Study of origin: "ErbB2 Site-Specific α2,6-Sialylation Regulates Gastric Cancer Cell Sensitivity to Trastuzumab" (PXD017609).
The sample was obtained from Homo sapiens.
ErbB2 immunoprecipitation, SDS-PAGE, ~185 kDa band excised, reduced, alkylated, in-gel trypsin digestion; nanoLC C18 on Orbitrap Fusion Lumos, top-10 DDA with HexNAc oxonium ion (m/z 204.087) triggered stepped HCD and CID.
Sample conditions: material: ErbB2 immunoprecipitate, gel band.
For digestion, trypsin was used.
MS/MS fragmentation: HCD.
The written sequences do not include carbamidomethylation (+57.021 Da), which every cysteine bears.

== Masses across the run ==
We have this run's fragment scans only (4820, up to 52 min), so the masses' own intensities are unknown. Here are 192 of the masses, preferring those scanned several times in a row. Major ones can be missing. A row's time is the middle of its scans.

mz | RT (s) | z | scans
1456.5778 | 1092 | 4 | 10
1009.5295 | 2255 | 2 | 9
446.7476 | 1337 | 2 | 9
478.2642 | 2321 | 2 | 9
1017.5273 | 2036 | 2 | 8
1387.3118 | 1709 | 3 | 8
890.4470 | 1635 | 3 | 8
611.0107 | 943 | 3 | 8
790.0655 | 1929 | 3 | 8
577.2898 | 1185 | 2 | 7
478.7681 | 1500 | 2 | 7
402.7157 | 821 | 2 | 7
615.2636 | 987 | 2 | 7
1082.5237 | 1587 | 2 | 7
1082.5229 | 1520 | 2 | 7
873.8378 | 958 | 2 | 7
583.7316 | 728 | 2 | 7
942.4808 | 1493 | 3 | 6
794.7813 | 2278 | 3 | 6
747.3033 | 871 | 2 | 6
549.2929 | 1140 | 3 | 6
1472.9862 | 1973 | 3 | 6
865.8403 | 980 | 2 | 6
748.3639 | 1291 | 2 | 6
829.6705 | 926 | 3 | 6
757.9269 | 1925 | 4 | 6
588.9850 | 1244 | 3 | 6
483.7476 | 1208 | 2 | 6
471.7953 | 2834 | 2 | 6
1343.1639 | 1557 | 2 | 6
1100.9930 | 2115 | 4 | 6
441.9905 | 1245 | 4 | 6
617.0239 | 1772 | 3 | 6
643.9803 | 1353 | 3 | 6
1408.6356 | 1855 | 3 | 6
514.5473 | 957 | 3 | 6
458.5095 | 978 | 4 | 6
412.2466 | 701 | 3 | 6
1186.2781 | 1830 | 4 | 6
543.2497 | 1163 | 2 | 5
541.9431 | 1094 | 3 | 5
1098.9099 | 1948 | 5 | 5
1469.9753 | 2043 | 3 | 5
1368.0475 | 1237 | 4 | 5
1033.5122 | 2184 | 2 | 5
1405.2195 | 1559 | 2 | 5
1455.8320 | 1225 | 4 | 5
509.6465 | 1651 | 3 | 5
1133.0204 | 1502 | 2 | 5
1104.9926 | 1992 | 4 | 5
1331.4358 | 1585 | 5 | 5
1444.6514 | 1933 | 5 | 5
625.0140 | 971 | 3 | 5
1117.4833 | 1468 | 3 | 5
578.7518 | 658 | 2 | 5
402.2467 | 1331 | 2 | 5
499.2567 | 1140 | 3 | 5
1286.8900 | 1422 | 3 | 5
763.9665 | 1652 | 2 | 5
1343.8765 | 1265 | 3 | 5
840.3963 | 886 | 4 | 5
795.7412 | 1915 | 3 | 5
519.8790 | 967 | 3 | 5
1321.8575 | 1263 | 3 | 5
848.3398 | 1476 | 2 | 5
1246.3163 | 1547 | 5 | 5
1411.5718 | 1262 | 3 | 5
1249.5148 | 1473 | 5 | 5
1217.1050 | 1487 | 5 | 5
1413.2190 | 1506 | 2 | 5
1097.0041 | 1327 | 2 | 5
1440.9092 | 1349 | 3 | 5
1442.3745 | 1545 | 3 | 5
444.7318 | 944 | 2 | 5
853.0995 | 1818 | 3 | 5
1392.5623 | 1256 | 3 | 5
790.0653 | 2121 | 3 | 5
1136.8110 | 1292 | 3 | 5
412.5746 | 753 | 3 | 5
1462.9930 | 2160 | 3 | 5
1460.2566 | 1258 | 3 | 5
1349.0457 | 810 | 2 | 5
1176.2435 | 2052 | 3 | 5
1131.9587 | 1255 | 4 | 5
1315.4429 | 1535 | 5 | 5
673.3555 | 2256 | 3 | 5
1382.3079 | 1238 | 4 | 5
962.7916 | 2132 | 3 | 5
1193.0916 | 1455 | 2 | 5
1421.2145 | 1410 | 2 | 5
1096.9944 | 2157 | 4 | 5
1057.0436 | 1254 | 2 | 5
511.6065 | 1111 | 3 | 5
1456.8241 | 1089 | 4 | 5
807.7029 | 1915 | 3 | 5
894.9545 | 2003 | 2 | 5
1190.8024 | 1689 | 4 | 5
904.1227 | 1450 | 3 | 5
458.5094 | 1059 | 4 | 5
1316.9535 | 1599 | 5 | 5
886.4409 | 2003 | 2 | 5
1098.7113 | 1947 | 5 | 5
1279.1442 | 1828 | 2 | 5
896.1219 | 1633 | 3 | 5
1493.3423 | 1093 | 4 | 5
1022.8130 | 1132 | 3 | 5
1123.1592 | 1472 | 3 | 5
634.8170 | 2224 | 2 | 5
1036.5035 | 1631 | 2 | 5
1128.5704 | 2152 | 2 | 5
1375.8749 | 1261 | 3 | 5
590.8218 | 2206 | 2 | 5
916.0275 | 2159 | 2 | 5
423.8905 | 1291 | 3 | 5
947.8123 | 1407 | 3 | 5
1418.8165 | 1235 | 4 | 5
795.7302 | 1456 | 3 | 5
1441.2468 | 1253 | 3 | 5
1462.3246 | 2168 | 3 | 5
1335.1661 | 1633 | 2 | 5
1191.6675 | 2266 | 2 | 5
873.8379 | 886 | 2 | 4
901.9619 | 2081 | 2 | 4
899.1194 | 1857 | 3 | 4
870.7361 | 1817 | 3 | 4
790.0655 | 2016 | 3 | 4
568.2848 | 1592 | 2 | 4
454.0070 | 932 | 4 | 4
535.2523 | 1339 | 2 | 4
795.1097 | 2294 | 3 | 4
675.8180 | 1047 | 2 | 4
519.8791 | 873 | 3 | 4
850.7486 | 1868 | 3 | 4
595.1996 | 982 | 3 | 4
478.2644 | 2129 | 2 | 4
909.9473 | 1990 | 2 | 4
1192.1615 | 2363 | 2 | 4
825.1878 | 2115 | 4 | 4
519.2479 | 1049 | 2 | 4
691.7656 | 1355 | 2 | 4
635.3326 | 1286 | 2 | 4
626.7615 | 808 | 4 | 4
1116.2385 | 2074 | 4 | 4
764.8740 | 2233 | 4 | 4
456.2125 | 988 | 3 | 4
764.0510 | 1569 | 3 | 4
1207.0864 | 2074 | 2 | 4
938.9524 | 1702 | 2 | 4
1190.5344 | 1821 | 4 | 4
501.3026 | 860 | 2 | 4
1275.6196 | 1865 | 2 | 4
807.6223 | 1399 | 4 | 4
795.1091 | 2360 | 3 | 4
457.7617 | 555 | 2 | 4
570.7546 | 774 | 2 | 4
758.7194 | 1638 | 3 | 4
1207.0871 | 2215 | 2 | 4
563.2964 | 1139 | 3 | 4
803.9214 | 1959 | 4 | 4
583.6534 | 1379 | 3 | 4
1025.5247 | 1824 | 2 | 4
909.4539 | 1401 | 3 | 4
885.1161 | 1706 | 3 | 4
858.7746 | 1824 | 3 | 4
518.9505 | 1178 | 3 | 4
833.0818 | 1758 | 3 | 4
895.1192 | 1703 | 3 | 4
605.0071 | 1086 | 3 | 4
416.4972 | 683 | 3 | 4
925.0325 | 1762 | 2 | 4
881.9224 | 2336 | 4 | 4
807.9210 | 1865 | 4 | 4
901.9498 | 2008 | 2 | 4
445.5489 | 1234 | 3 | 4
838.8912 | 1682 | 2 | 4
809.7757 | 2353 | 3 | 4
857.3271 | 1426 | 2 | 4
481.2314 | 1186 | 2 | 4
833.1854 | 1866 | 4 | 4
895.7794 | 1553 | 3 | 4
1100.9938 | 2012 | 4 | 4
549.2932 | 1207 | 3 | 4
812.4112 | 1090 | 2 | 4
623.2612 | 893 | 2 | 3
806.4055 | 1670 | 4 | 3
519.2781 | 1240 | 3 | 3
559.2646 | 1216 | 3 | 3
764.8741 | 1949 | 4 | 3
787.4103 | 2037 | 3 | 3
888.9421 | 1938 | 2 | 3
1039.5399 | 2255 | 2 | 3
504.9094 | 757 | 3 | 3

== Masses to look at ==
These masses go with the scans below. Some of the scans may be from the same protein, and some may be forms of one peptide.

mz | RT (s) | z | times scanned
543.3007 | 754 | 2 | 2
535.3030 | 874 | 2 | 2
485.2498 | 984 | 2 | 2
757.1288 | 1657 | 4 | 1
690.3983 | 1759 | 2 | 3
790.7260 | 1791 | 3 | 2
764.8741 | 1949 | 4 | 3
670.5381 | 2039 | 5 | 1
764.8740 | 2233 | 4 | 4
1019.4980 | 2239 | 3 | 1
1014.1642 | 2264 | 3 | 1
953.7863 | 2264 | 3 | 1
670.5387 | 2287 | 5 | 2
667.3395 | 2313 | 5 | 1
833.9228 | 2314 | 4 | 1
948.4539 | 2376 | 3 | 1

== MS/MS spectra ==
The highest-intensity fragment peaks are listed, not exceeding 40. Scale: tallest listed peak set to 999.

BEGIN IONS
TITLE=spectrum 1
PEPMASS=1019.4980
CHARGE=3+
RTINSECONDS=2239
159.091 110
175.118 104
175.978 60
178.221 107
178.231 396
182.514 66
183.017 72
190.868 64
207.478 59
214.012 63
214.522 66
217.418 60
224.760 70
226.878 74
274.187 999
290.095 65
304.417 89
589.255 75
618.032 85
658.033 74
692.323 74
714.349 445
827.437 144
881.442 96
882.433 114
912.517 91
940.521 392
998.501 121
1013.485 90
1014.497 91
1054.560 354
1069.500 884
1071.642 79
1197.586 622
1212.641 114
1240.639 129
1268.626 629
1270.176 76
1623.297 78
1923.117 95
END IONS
Call: GRLGSQDLLNWCM[+15.9949]QIAKGMSYLEDVR - 90%
Ion assignments: {"immonium W": 159.091, "y1+": 175.118, "y2+": 274.187, "b12-NH3++": 692.323, "b7+": 714.349, "b8+": 827.437, "y7+": 881.442, "a9+": 912.517, "b9+": 940.521, "precursor-H2O+++": 1013.485, "b18-NH3++": 1014.497, "b10+": 1054.560, "y9+": 1069.500, "y10+": 1197.586, "a11+": 1212.641, "b11+": 1240.639, "y11+": 1268.626}

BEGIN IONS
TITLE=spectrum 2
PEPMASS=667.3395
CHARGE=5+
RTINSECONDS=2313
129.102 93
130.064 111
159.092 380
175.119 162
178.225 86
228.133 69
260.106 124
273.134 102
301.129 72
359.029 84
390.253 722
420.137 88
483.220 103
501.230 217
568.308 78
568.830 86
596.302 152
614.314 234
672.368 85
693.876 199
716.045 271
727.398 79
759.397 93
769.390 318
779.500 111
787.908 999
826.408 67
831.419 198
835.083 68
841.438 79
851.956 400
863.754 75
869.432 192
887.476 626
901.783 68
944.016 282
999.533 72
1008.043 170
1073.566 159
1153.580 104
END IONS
Call: LGSQDLLNWCMQIAKGMSYLEDVRLVHR - 99%
Ion assignments: {"immonium W": 159.092, "y1+": 175.119, "int(LN)": 228.133, "int(MQ)": 260.106, "int(NW-CO)": 273.134, "int(NW)": 301.129, "y6++": 390.253, "int(CMQ)": 420.137, "b5-H2O+": 483.220, "b5+": 501.230, "y14+++": 568.308, "y9++": 568.830, "b6-H2O+": 596.302, "b6+": 614.314, "y17+++": 672.368, "y11++": 693.876, "y18+++": 716.045, "b7+": 727.398, "y12++": 759.397, "y19+++": 769.390, "y6+": 779.500, "y13++": 787.908, "y20+++": 831.419, "b8+": 841.438, "y14++": 851.956, "y21+++": 869.432, "y15++": 887.476, "y16++": 944.016, "y17-NH3++": 999.533, "y17++": 1008.043, "y18++": 1073.566, "y19++": 1153.580}

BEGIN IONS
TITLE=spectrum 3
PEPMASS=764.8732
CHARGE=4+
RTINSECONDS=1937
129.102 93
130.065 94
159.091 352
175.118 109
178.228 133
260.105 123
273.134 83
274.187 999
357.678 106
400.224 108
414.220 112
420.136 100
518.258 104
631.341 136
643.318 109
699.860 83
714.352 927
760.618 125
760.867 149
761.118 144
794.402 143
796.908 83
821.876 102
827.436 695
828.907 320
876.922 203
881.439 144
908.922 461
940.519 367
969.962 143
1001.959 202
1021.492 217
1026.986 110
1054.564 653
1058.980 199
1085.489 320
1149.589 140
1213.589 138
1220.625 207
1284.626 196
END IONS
Same neutral mass as scan 1, in a different charge state, but 5 min earlier. A modification may sit on another residue here, which would move the fragments between the two sites. Recurring here: scan 1's b7+, b8+, b9+, b10+, y1+, y2+ and y7+.
Call: GRLGSQDLLNWCMQIAKGM[+15.9949]SYLEDVR - 99%
Ion assignments: {"immonium W": 159.091, "y1+": 175.118, "int(MQ)": 260.105, "y2+": 274.187, "b7++": 357.678, "b8++": 414.220, "int(CMQ)": 420.136, "y4+": 518.258, "y5+": 631.341, "b7+": 714.352, "precursor-NH3++++": 760.618, "precursor-NH3++++ isotope": 760.867, "precursor-NH3++++ 2nd isotope": 761.118, "y6+": 794.402, "y14-CH4SO++": 796.908, "b14-NH3++": 821.876, "b8+": 827.436, "y14++": 828.907, "y15-CH4SO++": 876.922, "y7+": 881.439, "y15++": 908.922, "b9+": 940.519, "y16-CH4SO++": 969.962, "y16++": 1001.959, "y9-CH4SO+": 1021.492, "y17-CH4SO++": 1026.986, "b10+": 1054.564, "y17++": 1058.980, "y9+": 1085.489, "y10-CH4SO+": 1149.589, "y10+": 1213.589, "y11-CH4SO+": 1220.625, "y11+": 1284.626}

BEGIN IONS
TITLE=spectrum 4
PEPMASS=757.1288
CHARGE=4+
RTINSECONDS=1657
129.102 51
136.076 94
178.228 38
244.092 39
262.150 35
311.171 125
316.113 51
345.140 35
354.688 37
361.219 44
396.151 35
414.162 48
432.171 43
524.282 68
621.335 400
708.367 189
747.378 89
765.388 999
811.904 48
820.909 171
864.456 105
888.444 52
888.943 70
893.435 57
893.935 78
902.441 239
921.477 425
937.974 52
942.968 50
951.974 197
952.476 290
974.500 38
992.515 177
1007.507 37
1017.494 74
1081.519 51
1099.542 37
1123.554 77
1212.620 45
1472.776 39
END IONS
Call: ENTSPKANKEILDEAYVMAGVGSPYVSR - 99%
Ion assignments: {"immonium Y": 136.076, "b2+": 244.092, "y2+": 262.150, "y5++": 311.171, "int(DEA)": 316.113, "b3+": 345.140, "y6++": 354.688, "y3+": 361.219, "b4-H2O+": 414.162, "b4+": 432.171, "y4+": 524.282, "y5+": 621.335, "y6+": 708.367, "y7-H2O+": 747.378, "y7+": 765.388, "b15-H2O++": 811.904, "b15++": 820.909, "y8+": 864.456, "b16-H2O++": 893.435, "b16-NH3++": 893.935, "b16++": 902.441, "y9+": 921.477, "b17-H2O++": 942.968, "b17++": 951.974, "b9-H2O+": 952.476, "y10-H2O+": 974.500, "y10+": 992.515, "b18++": 1017.494, "b20++": 1081.519, "b10+": 1099.542, "y11+": 1123.554, "b11+": 1212.620}

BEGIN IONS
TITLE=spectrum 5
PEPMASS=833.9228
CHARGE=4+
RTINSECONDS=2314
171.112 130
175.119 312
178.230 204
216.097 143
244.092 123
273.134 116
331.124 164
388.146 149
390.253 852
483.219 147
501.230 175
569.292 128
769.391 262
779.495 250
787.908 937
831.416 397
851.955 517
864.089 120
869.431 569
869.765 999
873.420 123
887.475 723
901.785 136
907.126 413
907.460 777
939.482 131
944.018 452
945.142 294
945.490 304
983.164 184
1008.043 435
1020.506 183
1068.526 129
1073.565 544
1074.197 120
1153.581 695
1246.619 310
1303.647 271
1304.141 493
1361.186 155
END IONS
The same neutral mass as scan 2, in a different charge state and at about the same time. Recurring here: scan 2's y15++, y16++, y17++, y18++, y19++, y19+++, y20+++ and y21+++.
Call: LGSQDLLNWCMQIAKGMSYLEDVRLVHR - 99%
Ion assignments: {"b2+": 171.112, "y1+": 175.119, "int(SQ)": 216.097, "int(QD)": 244.092, "int(SQD)": 331.124, "int(GSQD)": 388.146, "y6++": 390.253, "b5-H2O+": 483.219, "b5+": 501.230, "y19+++": 769.391, "y6+": 779.495, "y13++": 787.908, "y20+++": 831.416, "y14++": 851.955, "y21+++": 869.431, "y21+++ isotope": 869.765, "y15++": 887.475, "y22+++": 907.126, "y22+++ isotope": 907.460, "y16++": 944.018, "y24+++": 983.164, "y17++": 1008.043, "y18++": 1073.565, "y19++": 1153.581, "y20++": 1246.619, "y21++": 1303.647, "y21++ isotope": 1304.141}

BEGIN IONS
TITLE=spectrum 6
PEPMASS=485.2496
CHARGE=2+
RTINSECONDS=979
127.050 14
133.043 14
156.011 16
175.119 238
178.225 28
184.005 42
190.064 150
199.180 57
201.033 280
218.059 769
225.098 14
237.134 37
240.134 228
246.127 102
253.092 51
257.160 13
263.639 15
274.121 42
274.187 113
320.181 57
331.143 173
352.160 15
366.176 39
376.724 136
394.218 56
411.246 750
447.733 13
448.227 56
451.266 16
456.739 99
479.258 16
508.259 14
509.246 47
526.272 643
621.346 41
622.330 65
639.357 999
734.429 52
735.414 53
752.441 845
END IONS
Call: GCLLDHVR - 99%
Ion assignments: {"immonium C(cam)": 133.043, "y1+": 175.119, "a2+": 190.064, "b2+": 218.059, "int(DH-CO)": 225.098, "int(HV)": 237.134, "int(CL-CO)": 246.127, "int(DH)": 253.092, "y2-NH3+": 257.160, "y4++": 263.639, "int(CL)": 274.121, "y2+": 274.187, "y5++": 320.181, "b3+": 331.143, "int(DHV)": 352.160, "int(LDH)": 366.176, "y6++": 376.724, "y3-NH3+": 394.218, "y3+": 411.246, "y7-H2O++": 447.733, "y7-NH3++": 448.227, "y7++": 456.739, "int(LLDH)": 479.258, "y4-H2O+": 508.259, "y4-NH3+": 509.246, "y4+": 526.272, "y5-H2O+": 621.346, "y5-NH3+": 622.330, "y5+": 639.357, "y6-H2O+": 734.429, "y6-NH3+": 735.414, "y6+": 752.441}

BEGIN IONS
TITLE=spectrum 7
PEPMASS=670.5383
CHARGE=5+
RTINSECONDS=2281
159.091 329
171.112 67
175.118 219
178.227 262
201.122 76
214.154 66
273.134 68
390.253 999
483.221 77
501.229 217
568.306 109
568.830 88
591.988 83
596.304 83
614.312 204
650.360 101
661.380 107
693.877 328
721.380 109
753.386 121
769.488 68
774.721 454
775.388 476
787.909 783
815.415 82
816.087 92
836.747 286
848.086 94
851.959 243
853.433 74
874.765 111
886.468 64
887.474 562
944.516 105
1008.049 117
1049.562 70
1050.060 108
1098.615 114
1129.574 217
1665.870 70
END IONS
Compared with scan 5, the neutral mass is about 15.99 Da heavier. Shared peaks include scan 5's b2+, b5+, y1+, y6++, y13++, y14++, y15++ and y17++. Shifted by that mass, divided by the ion's charge: that scan's y19+++ to 774.721, y20+++ to 836.747, y21+++ to 874.765.
Call: LGSQDLLNWCM[+15.9949]QIAKGMSYLEDVRLVHR - 98%
Ion assignments: {"immonium W": 159.091, "b2+": 171.112, "y1+": 175.118, "y6++": 390.253, "b5-H2O+": 483.221, "b5+": 501.229, "y14+++": 568.306, "y9++": 568.830, "y15+++": 591.988, "b6-H2O+": 596.304, "b6+": 614.312, "y10++": 650.360, "y11++": 693.877, "y18+++": 721.380, "y19+++": 774.721, "y13++": 787.909, "y20+++": 836.747, "y14++": 851.959, "y21+++": 874.765, "y15++": 887.474, "y17++": 1008.049}

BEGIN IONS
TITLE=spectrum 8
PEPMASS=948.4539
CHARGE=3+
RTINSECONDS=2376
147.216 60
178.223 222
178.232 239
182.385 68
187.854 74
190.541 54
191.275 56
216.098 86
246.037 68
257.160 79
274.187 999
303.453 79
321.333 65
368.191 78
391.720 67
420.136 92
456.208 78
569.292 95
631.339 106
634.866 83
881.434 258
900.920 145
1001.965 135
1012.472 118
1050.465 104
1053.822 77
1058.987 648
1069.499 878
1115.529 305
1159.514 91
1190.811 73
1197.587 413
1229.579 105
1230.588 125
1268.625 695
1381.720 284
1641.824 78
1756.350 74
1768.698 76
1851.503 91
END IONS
Compared with scan 3, the neutral mass is about 213.12 Da lighter. Recurring here: that scan's y2+, y5+, y7+, y16++ and y17++.
Call: LGSQDLLNWCM[+15.9949]QIAKGMSYLEDVR - 80%; else LGSQDLLNW[+15.9949]CMQIAKGMSYLEDVR - 15%
The site of the modification is ambiguous.
Ion assignments for the first candidate: {"int(SQ)": 216.098, "y2-NH3+": 257.160, "y2+": 274.187, "b4-H2O+": 368.191, "y5+": 631.339, "y7+": 881.434, "y16++": 1001.965, "y8+": 1012.472, "y17-NH3++": 1050.465, "y17++": 1058.987, "y9+": 1069.499, "y18++": 1115.529, "y10+": 1197.587, "y20++": 1229.579, "y11+": 1268.625, "y12+": 1381.720}

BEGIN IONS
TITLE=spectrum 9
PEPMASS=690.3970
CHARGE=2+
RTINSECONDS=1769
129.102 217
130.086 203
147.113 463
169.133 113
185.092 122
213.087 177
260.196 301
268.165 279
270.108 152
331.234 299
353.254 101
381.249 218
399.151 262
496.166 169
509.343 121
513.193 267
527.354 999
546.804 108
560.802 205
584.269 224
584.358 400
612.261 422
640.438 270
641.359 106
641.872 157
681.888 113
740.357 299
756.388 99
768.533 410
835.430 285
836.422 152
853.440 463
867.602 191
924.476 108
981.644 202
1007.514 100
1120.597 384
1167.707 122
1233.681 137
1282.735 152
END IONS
Call: PDGENVKIPVAIK - 99%
Ion assignments: {"y1-H2O+": 129.102, "y1-NH3+": 130.086, "y1+": 147.113, "a2+": 185.092, "b2+": 213.087, "y2+": 260.196, "int(PVA)": 268.165, "b3+": 270.108, "y3+": 331.234, "int(IPVA)": 381.249, "b4+": 399.151, "b5-NH3+": 496.166, "b5+": 513.193, "y5+": 527.354, "b11++": 560.802, "a6+": 584.269, "y11++": 584.358, "b6+": 612.261, "y6+": 640.438, "y12++": 641.872, "precursor-NH3++": 681.888, "b7+": 740.357, "y7+": 768.533, "b8-H2O+": 835.430, "b8-NH3+": 836.422, "b8+": 853.440, "y8+": 867.602, "y9+": 981.644, "b11+": 1120.597, "y11+": 1167.707, "b12+": 1233.681, "y12+": 1282.735}

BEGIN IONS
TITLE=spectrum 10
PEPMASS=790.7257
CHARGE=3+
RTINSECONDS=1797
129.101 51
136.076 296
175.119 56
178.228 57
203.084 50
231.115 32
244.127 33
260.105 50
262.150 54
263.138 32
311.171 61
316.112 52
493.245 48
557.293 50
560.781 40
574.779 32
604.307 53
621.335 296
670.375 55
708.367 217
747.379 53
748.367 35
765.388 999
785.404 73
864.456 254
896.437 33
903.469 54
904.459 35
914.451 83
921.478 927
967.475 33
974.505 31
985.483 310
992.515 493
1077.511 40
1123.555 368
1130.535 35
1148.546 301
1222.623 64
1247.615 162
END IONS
Against scan 4, this peptide measures about 655.33 Da lighter. Shared peaks include scan 4's y5+, y5++, y6+, y7+, y8+, y9+, y10+ and y11+. Shifted by that mass, divided by the ion's charge: scan 4's b11+ to 557.293 (b5+ here), b15++ to 493.245 (b9++ here), b16++ to 574.779 (b10++ here).
Call: AN[+0.9840]KEILDEAYVMAGVGSPYVSR - 95%
Ion assignments: {"immonium Y": 136.076, "y1+": 175.119, "int(MA)": 203.084, "int(VM)": 231.115, "int(N[+0.9840]K)": 244.127, "int(MAG)": 260.105, "y2+": 262.150, "int(YV)": 263.138, "y5++": 311.171, "int(DEA)": 316.112, "b9++": 493.245, "b5+": 557.293, "b10++": 574.779, "y5-NH3+": 604.307, "y5+": 621.335, "b6+": 670.375, "y6+": 708.367, "y7-H2O+": 747.379, "y7-NH3+": 748.367, "y7+": 765.388, "b7+": 785.404, "y8+": 864.456, "b8-H2O+": 896.437, "y9-H2O+": 903.469, "y9-NH3+": 904.459, "b8+": 914.451, "y9+": 921.478, "b9-H2O+": 967.475, "y10-H2O+": 974.505, "b9+": 985.483, "y10+": 992.515, "y11+": 1123.555, "b10-H2O+": 1130.535, "b10+": 1148.546, "y12+": 1222.623, "b11+": 1247.615}

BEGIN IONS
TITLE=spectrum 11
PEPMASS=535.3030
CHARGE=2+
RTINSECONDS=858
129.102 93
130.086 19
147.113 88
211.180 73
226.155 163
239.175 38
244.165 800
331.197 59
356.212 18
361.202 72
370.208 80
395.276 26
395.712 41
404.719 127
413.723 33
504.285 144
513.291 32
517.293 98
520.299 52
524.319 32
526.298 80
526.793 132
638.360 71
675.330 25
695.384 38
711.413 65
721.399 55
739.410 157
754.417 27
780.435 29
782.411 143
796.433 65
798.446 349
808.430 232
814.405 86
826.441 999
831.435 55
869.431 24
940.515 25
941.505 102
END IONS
Call: [+26.0157]-VLRENTSPK - 80%; else none of these - 20%
Ion assignments: {"y1-H2O+": 129.102, "y1-NH3+": 130.086, "y1+": 147.113, "a2+": 211.180, "y2-H2O+": 226.155, "b2+": 239.175, "y2+": 244.165, "y3+": 331.197, "b6-H2O++": 361.202, "b6++": 370.208, "b3+": 395.276, "b7-H2O++": 404.719, "b7++": 413.723, "b4+": 524.319, "precursor-H2O++": 526.298, "precursor-NH3++": 526.793, "b5+": 638.360, "y6+": 675.330, "a6+": 711.413, "b6-H2O+": 721.399, "b6+": 739.410, "a7+": 798.446, "b7-H2O+": 808.430, "y7-NH3+": 814.405, "b7+": 826.441, "y7+": 831.435}

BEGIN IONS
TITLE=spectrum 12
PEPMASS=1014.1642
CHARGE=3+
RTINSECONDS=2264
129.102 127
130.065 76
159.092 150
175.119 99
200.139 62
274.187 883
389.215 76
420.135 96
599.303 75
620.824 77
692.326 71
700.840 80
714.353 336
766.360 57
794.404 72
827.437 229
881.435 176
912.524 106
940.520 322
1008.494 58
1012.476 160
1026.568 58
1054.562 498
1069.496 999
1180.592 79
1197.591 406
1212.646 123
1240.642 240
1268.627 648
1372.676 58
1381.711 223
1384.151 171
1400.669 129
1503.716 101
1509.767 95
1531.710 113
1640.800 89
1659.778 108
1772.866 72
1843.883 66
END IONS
Relative to scan 3, this peptide measures about 15.99 Da lighter. Recurring here: scan 3's b7+, b8+, b9+, b10+, y1+, y2+, y6+ and y7+. Moved by the same mass: that scan's y9+ to 1069.496, y10+ to 1197.591, y11+ to 1268.627.
Call: GRLGSQDLLNWCMQIAKGMSYLEDVR - 99%
Ion assignments: {"immonium W": 159.092, "y1+": 175.119, "int(AK)": 200.139, "y2+": 274.187, "y3+": 389.215, "int(CMQ)": 420.135, "y10++": 599.303, "b11++": 620.824, "b12-NH3++": 692.326, "b12++": 700.840, "b7+": 714.353, "b13++": 766.360, "y6+": 794.404, "b8+": 827.437, "y7+": 881.435, "a9+": 912.524, "b9+": 940.520, "precursor-NH3+++": 1008.494, "y8+": 1012.476, "a10+": 1026.568, "b10+": 1054.562, "y9+": 1069.496, "y10+": 1197.591, "a11+": 1212.646, "b11+": 1240.642, "y11+": 1268.627, "a12+": 1372.676, "y12+": 1381.711, "b24++": 1384.151, "b12+": 1400.669, "a13+": 1503.716, "y13+": 1509.767, "b13+": 1531.710, "y14+": 1640.800, "b14+": 1659.778, "b15+": 1772.866, "b16+": 1843.883}

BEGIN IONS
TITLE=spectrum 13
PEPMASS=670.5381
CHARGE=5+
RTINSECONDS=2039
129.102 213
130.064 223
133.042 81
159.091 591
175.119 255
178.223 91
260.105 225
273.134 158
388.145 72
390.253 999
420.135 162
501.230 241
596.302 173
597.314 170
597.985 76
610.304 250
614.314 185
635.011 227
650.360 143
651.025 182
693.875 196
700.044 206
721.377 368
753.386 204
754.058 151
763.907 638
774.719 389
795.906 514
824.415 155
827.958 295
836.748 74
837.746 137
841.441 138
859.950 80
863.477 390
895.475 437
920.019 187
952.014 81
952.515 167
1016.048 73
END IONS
Same precursor as scan 7, but 4 min earlier. A modification may sit on another residue here, which would move the fragments between the two sites. Recurring here: that scan's b6+, y1+, y6++, y10++, y11++, y18+++, y19+++ and y20+++.
Call: LGSQDLLNWCMQIAKGM[+15.9949]SYLEDVRLVHR - 99%
Ion assignments: {"immonium C(cam)": 133.042, "immonium W": 159.091, "y1+": 175.119, "int(MQ)": 260.105, "int(GSQD)": 388.145, "y6++": 390.253, "int(CMQ)": 420.135, "b5+": 501.230, "b6-H2O+": 596.302, "y15+++": 597.314, "b6+": 614.314, "y16+++": 635.011, "y10++": 650.360, "y11++": 693.875, "y18+++": 721.377, "y13-CH4SO++": 763.907, "y19+++": 774.719, "y13++": 795.906, "b8-NH3+": 824.415, "y14-CH4SO++": 827.958, "y20+++": 836.748, "b8+": 841.441, "y14++": 859.950, "y15-CH4SO++": 863.477, "y15++": 895.475, "y16-CH4SO++": 920.019, "y16++": 952.014, "y16++ isotope": 952.515, "y17++": 1016.048}

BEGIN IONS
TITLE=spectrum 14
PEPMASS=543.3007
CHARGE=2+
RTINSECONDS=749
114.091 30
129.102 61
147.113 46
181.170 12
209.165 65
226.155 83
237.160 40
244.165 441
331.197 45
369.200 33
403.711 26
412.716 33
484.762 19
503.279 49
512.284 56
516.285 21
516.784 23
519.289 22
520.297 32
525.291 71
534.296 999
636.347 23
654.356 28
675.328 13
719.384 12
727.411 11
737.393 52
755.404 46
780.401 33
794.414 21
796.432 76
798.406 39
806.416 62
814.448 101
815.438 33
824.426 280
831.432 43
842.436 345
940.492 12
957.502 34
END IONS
Call: [+42.0106]-VLRENTSPK - 85%; else none of these - 15%
Ion assignments: {"a1+": 114.091, "y1-H2O+": 129.102, "y1+": 147.113, "y2-H2O+": 226.155, "b2-H2O+": 237.160, "y2+": 244.165, "y3+": 331.197, "b6-H2O++": 369.200, "b7-H2O++": 412.716, "precursor-H2O++": 534.296, "b5-H2O+": 636.347, "b5+": 654.356, "y6+": 675.328, "a6+": 727.411, "b6-H2O+": 737.393, "b6+": 755.404, "b7-H2O+": 824.426, "y7+": 831.432, "b7+": 842.436}

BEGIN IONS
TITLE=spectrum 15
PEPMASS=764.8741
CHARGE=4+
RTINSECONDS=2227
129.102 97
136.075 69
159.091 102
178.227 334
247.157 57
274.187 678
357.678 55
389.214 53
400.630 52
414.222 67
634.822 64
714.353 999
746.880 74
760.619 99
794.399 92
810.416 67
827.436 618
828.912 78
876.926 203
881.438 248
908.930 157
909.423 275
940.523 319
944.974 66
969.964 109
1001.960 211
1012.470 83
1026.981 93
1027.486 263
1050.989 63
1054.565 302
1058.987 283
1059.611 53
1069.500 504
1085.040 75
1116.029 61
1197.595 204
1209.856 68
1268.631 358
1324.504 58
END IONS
Same precursor as scan 3, but 5 min later. A modification may sit on another residue here, which would move the fragments between the two sites. The peaks in common include scan 3's b10+, y2+, y6+, y7+, y14++, y15++, y16++ and y17++.
Call: GRLGSQDLLNWCM[+15.9949]QIAKGMSYLEDVR - 99%
Ion assignments: {"immonium Y": 136.075, "immonium W": 159.091, "y2+": 274.187, "b7++": 357.678, "y3+": 389.214, "b8++": 414.222, "y11++": 634.822, "b7+": 714.353, "y13-NH3++": 746.880, "precursor-NH3++++": 760.619, "y6+": 794.399, "b8-NH3+": 810.416, "b8+": 827.436, "y14++": 828.912, "y15-CH4SO++": 876.926, "y7+": 881.438, "y15++": 908.930, "b9+": 940.523, "y16-CH4SO++": 969.964, "y16++": 1001.960, "y8+": 1012.470, "y17-CH4SO++": 1026.981, "b10+": 1054.565, "y17++": 1058.987, "y9+": 1069.500, "y10+": 1197.595, "y11+": 1268.631}

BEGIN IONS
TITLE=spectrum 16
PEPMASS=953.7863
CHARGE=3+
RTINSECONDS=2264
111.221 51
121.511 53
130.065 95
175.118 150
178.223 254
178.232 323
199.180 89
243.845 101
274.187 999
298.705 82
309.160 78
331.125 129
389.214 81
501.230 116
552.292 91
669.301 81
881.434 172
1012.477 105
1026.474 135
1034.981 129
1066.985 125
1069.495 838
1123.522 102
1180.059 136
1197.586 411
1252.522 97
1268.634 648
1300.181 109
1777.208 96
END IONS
Call: LGSQDLLNW[+31.9898]CMQIAKGMSYLEDVR - 20%; else LGSQDLLNWCM[+31.9898]QIAKGMSYLEDVR - 15%; else none of these - 65%
The site of the modification is ambiguous.
Ion assignments for the first candidate: {"y1+": 175.118, "y2+": 274.187, "int(SQD)": 331.125, "y3+": 389.214, "b5+": 501.230, "y7+": 881.434, "y8+": 1012.477, "y17++": 1066.985, "y9+": 1069.495, "y18++": 1123.522, "y19++": 1180.059, "y10+": 1197.586, "y11+": 1268.634}

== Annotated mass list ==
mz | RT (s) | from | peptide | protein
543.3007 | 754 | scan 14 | [+42.0106]-VLRENTSPK | ERBB2
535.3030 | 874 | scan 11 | [+26.0157]-VLRENTSPK (uncertain) | ERBB2, if the peptide is right
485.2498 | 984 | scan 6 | GCLLDHVR | ERBB2
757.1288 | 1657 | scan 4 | ENTSPKANKEILDEAYVMAGVGSPYVSR | ERBB2
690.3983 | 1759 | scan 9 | PDGENVKIPVAIK | ERBB2
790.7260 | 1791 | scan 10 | AN[+0.9840]KEILDEAYVMAGVGSPYVSR | ERBB2
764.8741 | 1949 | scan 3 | GRLGSQDLLNWCMQIAKGM[+15.9949]SYLEDVR | ERBB2
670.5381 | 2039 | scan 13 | LGSQDLLNWCMQIAKGM[+15.9949]SYLEDVRLVHR | ERBB2
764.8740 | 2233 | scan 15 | GRLGSQDLLNWCM[+15.9949]QIAKGMSYLEDVR | ERBB2
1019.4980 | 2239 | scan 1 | GRLGSQDLLNWCM[+15.9949]QIAKGMSYLEDVR | ERBB2
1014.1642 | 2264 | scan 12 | GRLGSQDLLNWCMQIAKGMSYLEDVR | ERBB2
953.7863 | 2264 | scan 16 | LGSQDLLNW[+31.9898]CMQIAKGMSYLEDVR (only a guess) | ERBB2, if the peptide is right
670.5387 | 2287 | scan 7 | LGSQDLLNWCM[+15.9949]QIAKGMSYLEDVRLVHR | ERBB2
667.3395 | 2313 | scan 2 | LGSQDLLNWCMQIAKGMSYLEDVRLVHR | ERBB2
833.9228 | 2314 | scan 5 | LGSQDLLNWCMQIAKGMSYLEDVRLVHR | ERBB2
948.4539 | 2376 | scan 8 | LGSQDLLNWCM[+15.9949]QIAKGMSYLEDVR (site uncertain) | ERBB2

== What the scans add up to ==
- Scans 1, 2, 3, 4, 5, 6, 7, 8, 9, 10, 12, 13, 14 and 15: 8 peptides of Receptor tyrosine-protein kinase erbB-2 (ERBB2, P04626). These scans cover residues 741-784, 804-811 and 815-844 of its 1255 residues. Scans 11 and 16 may belong here too.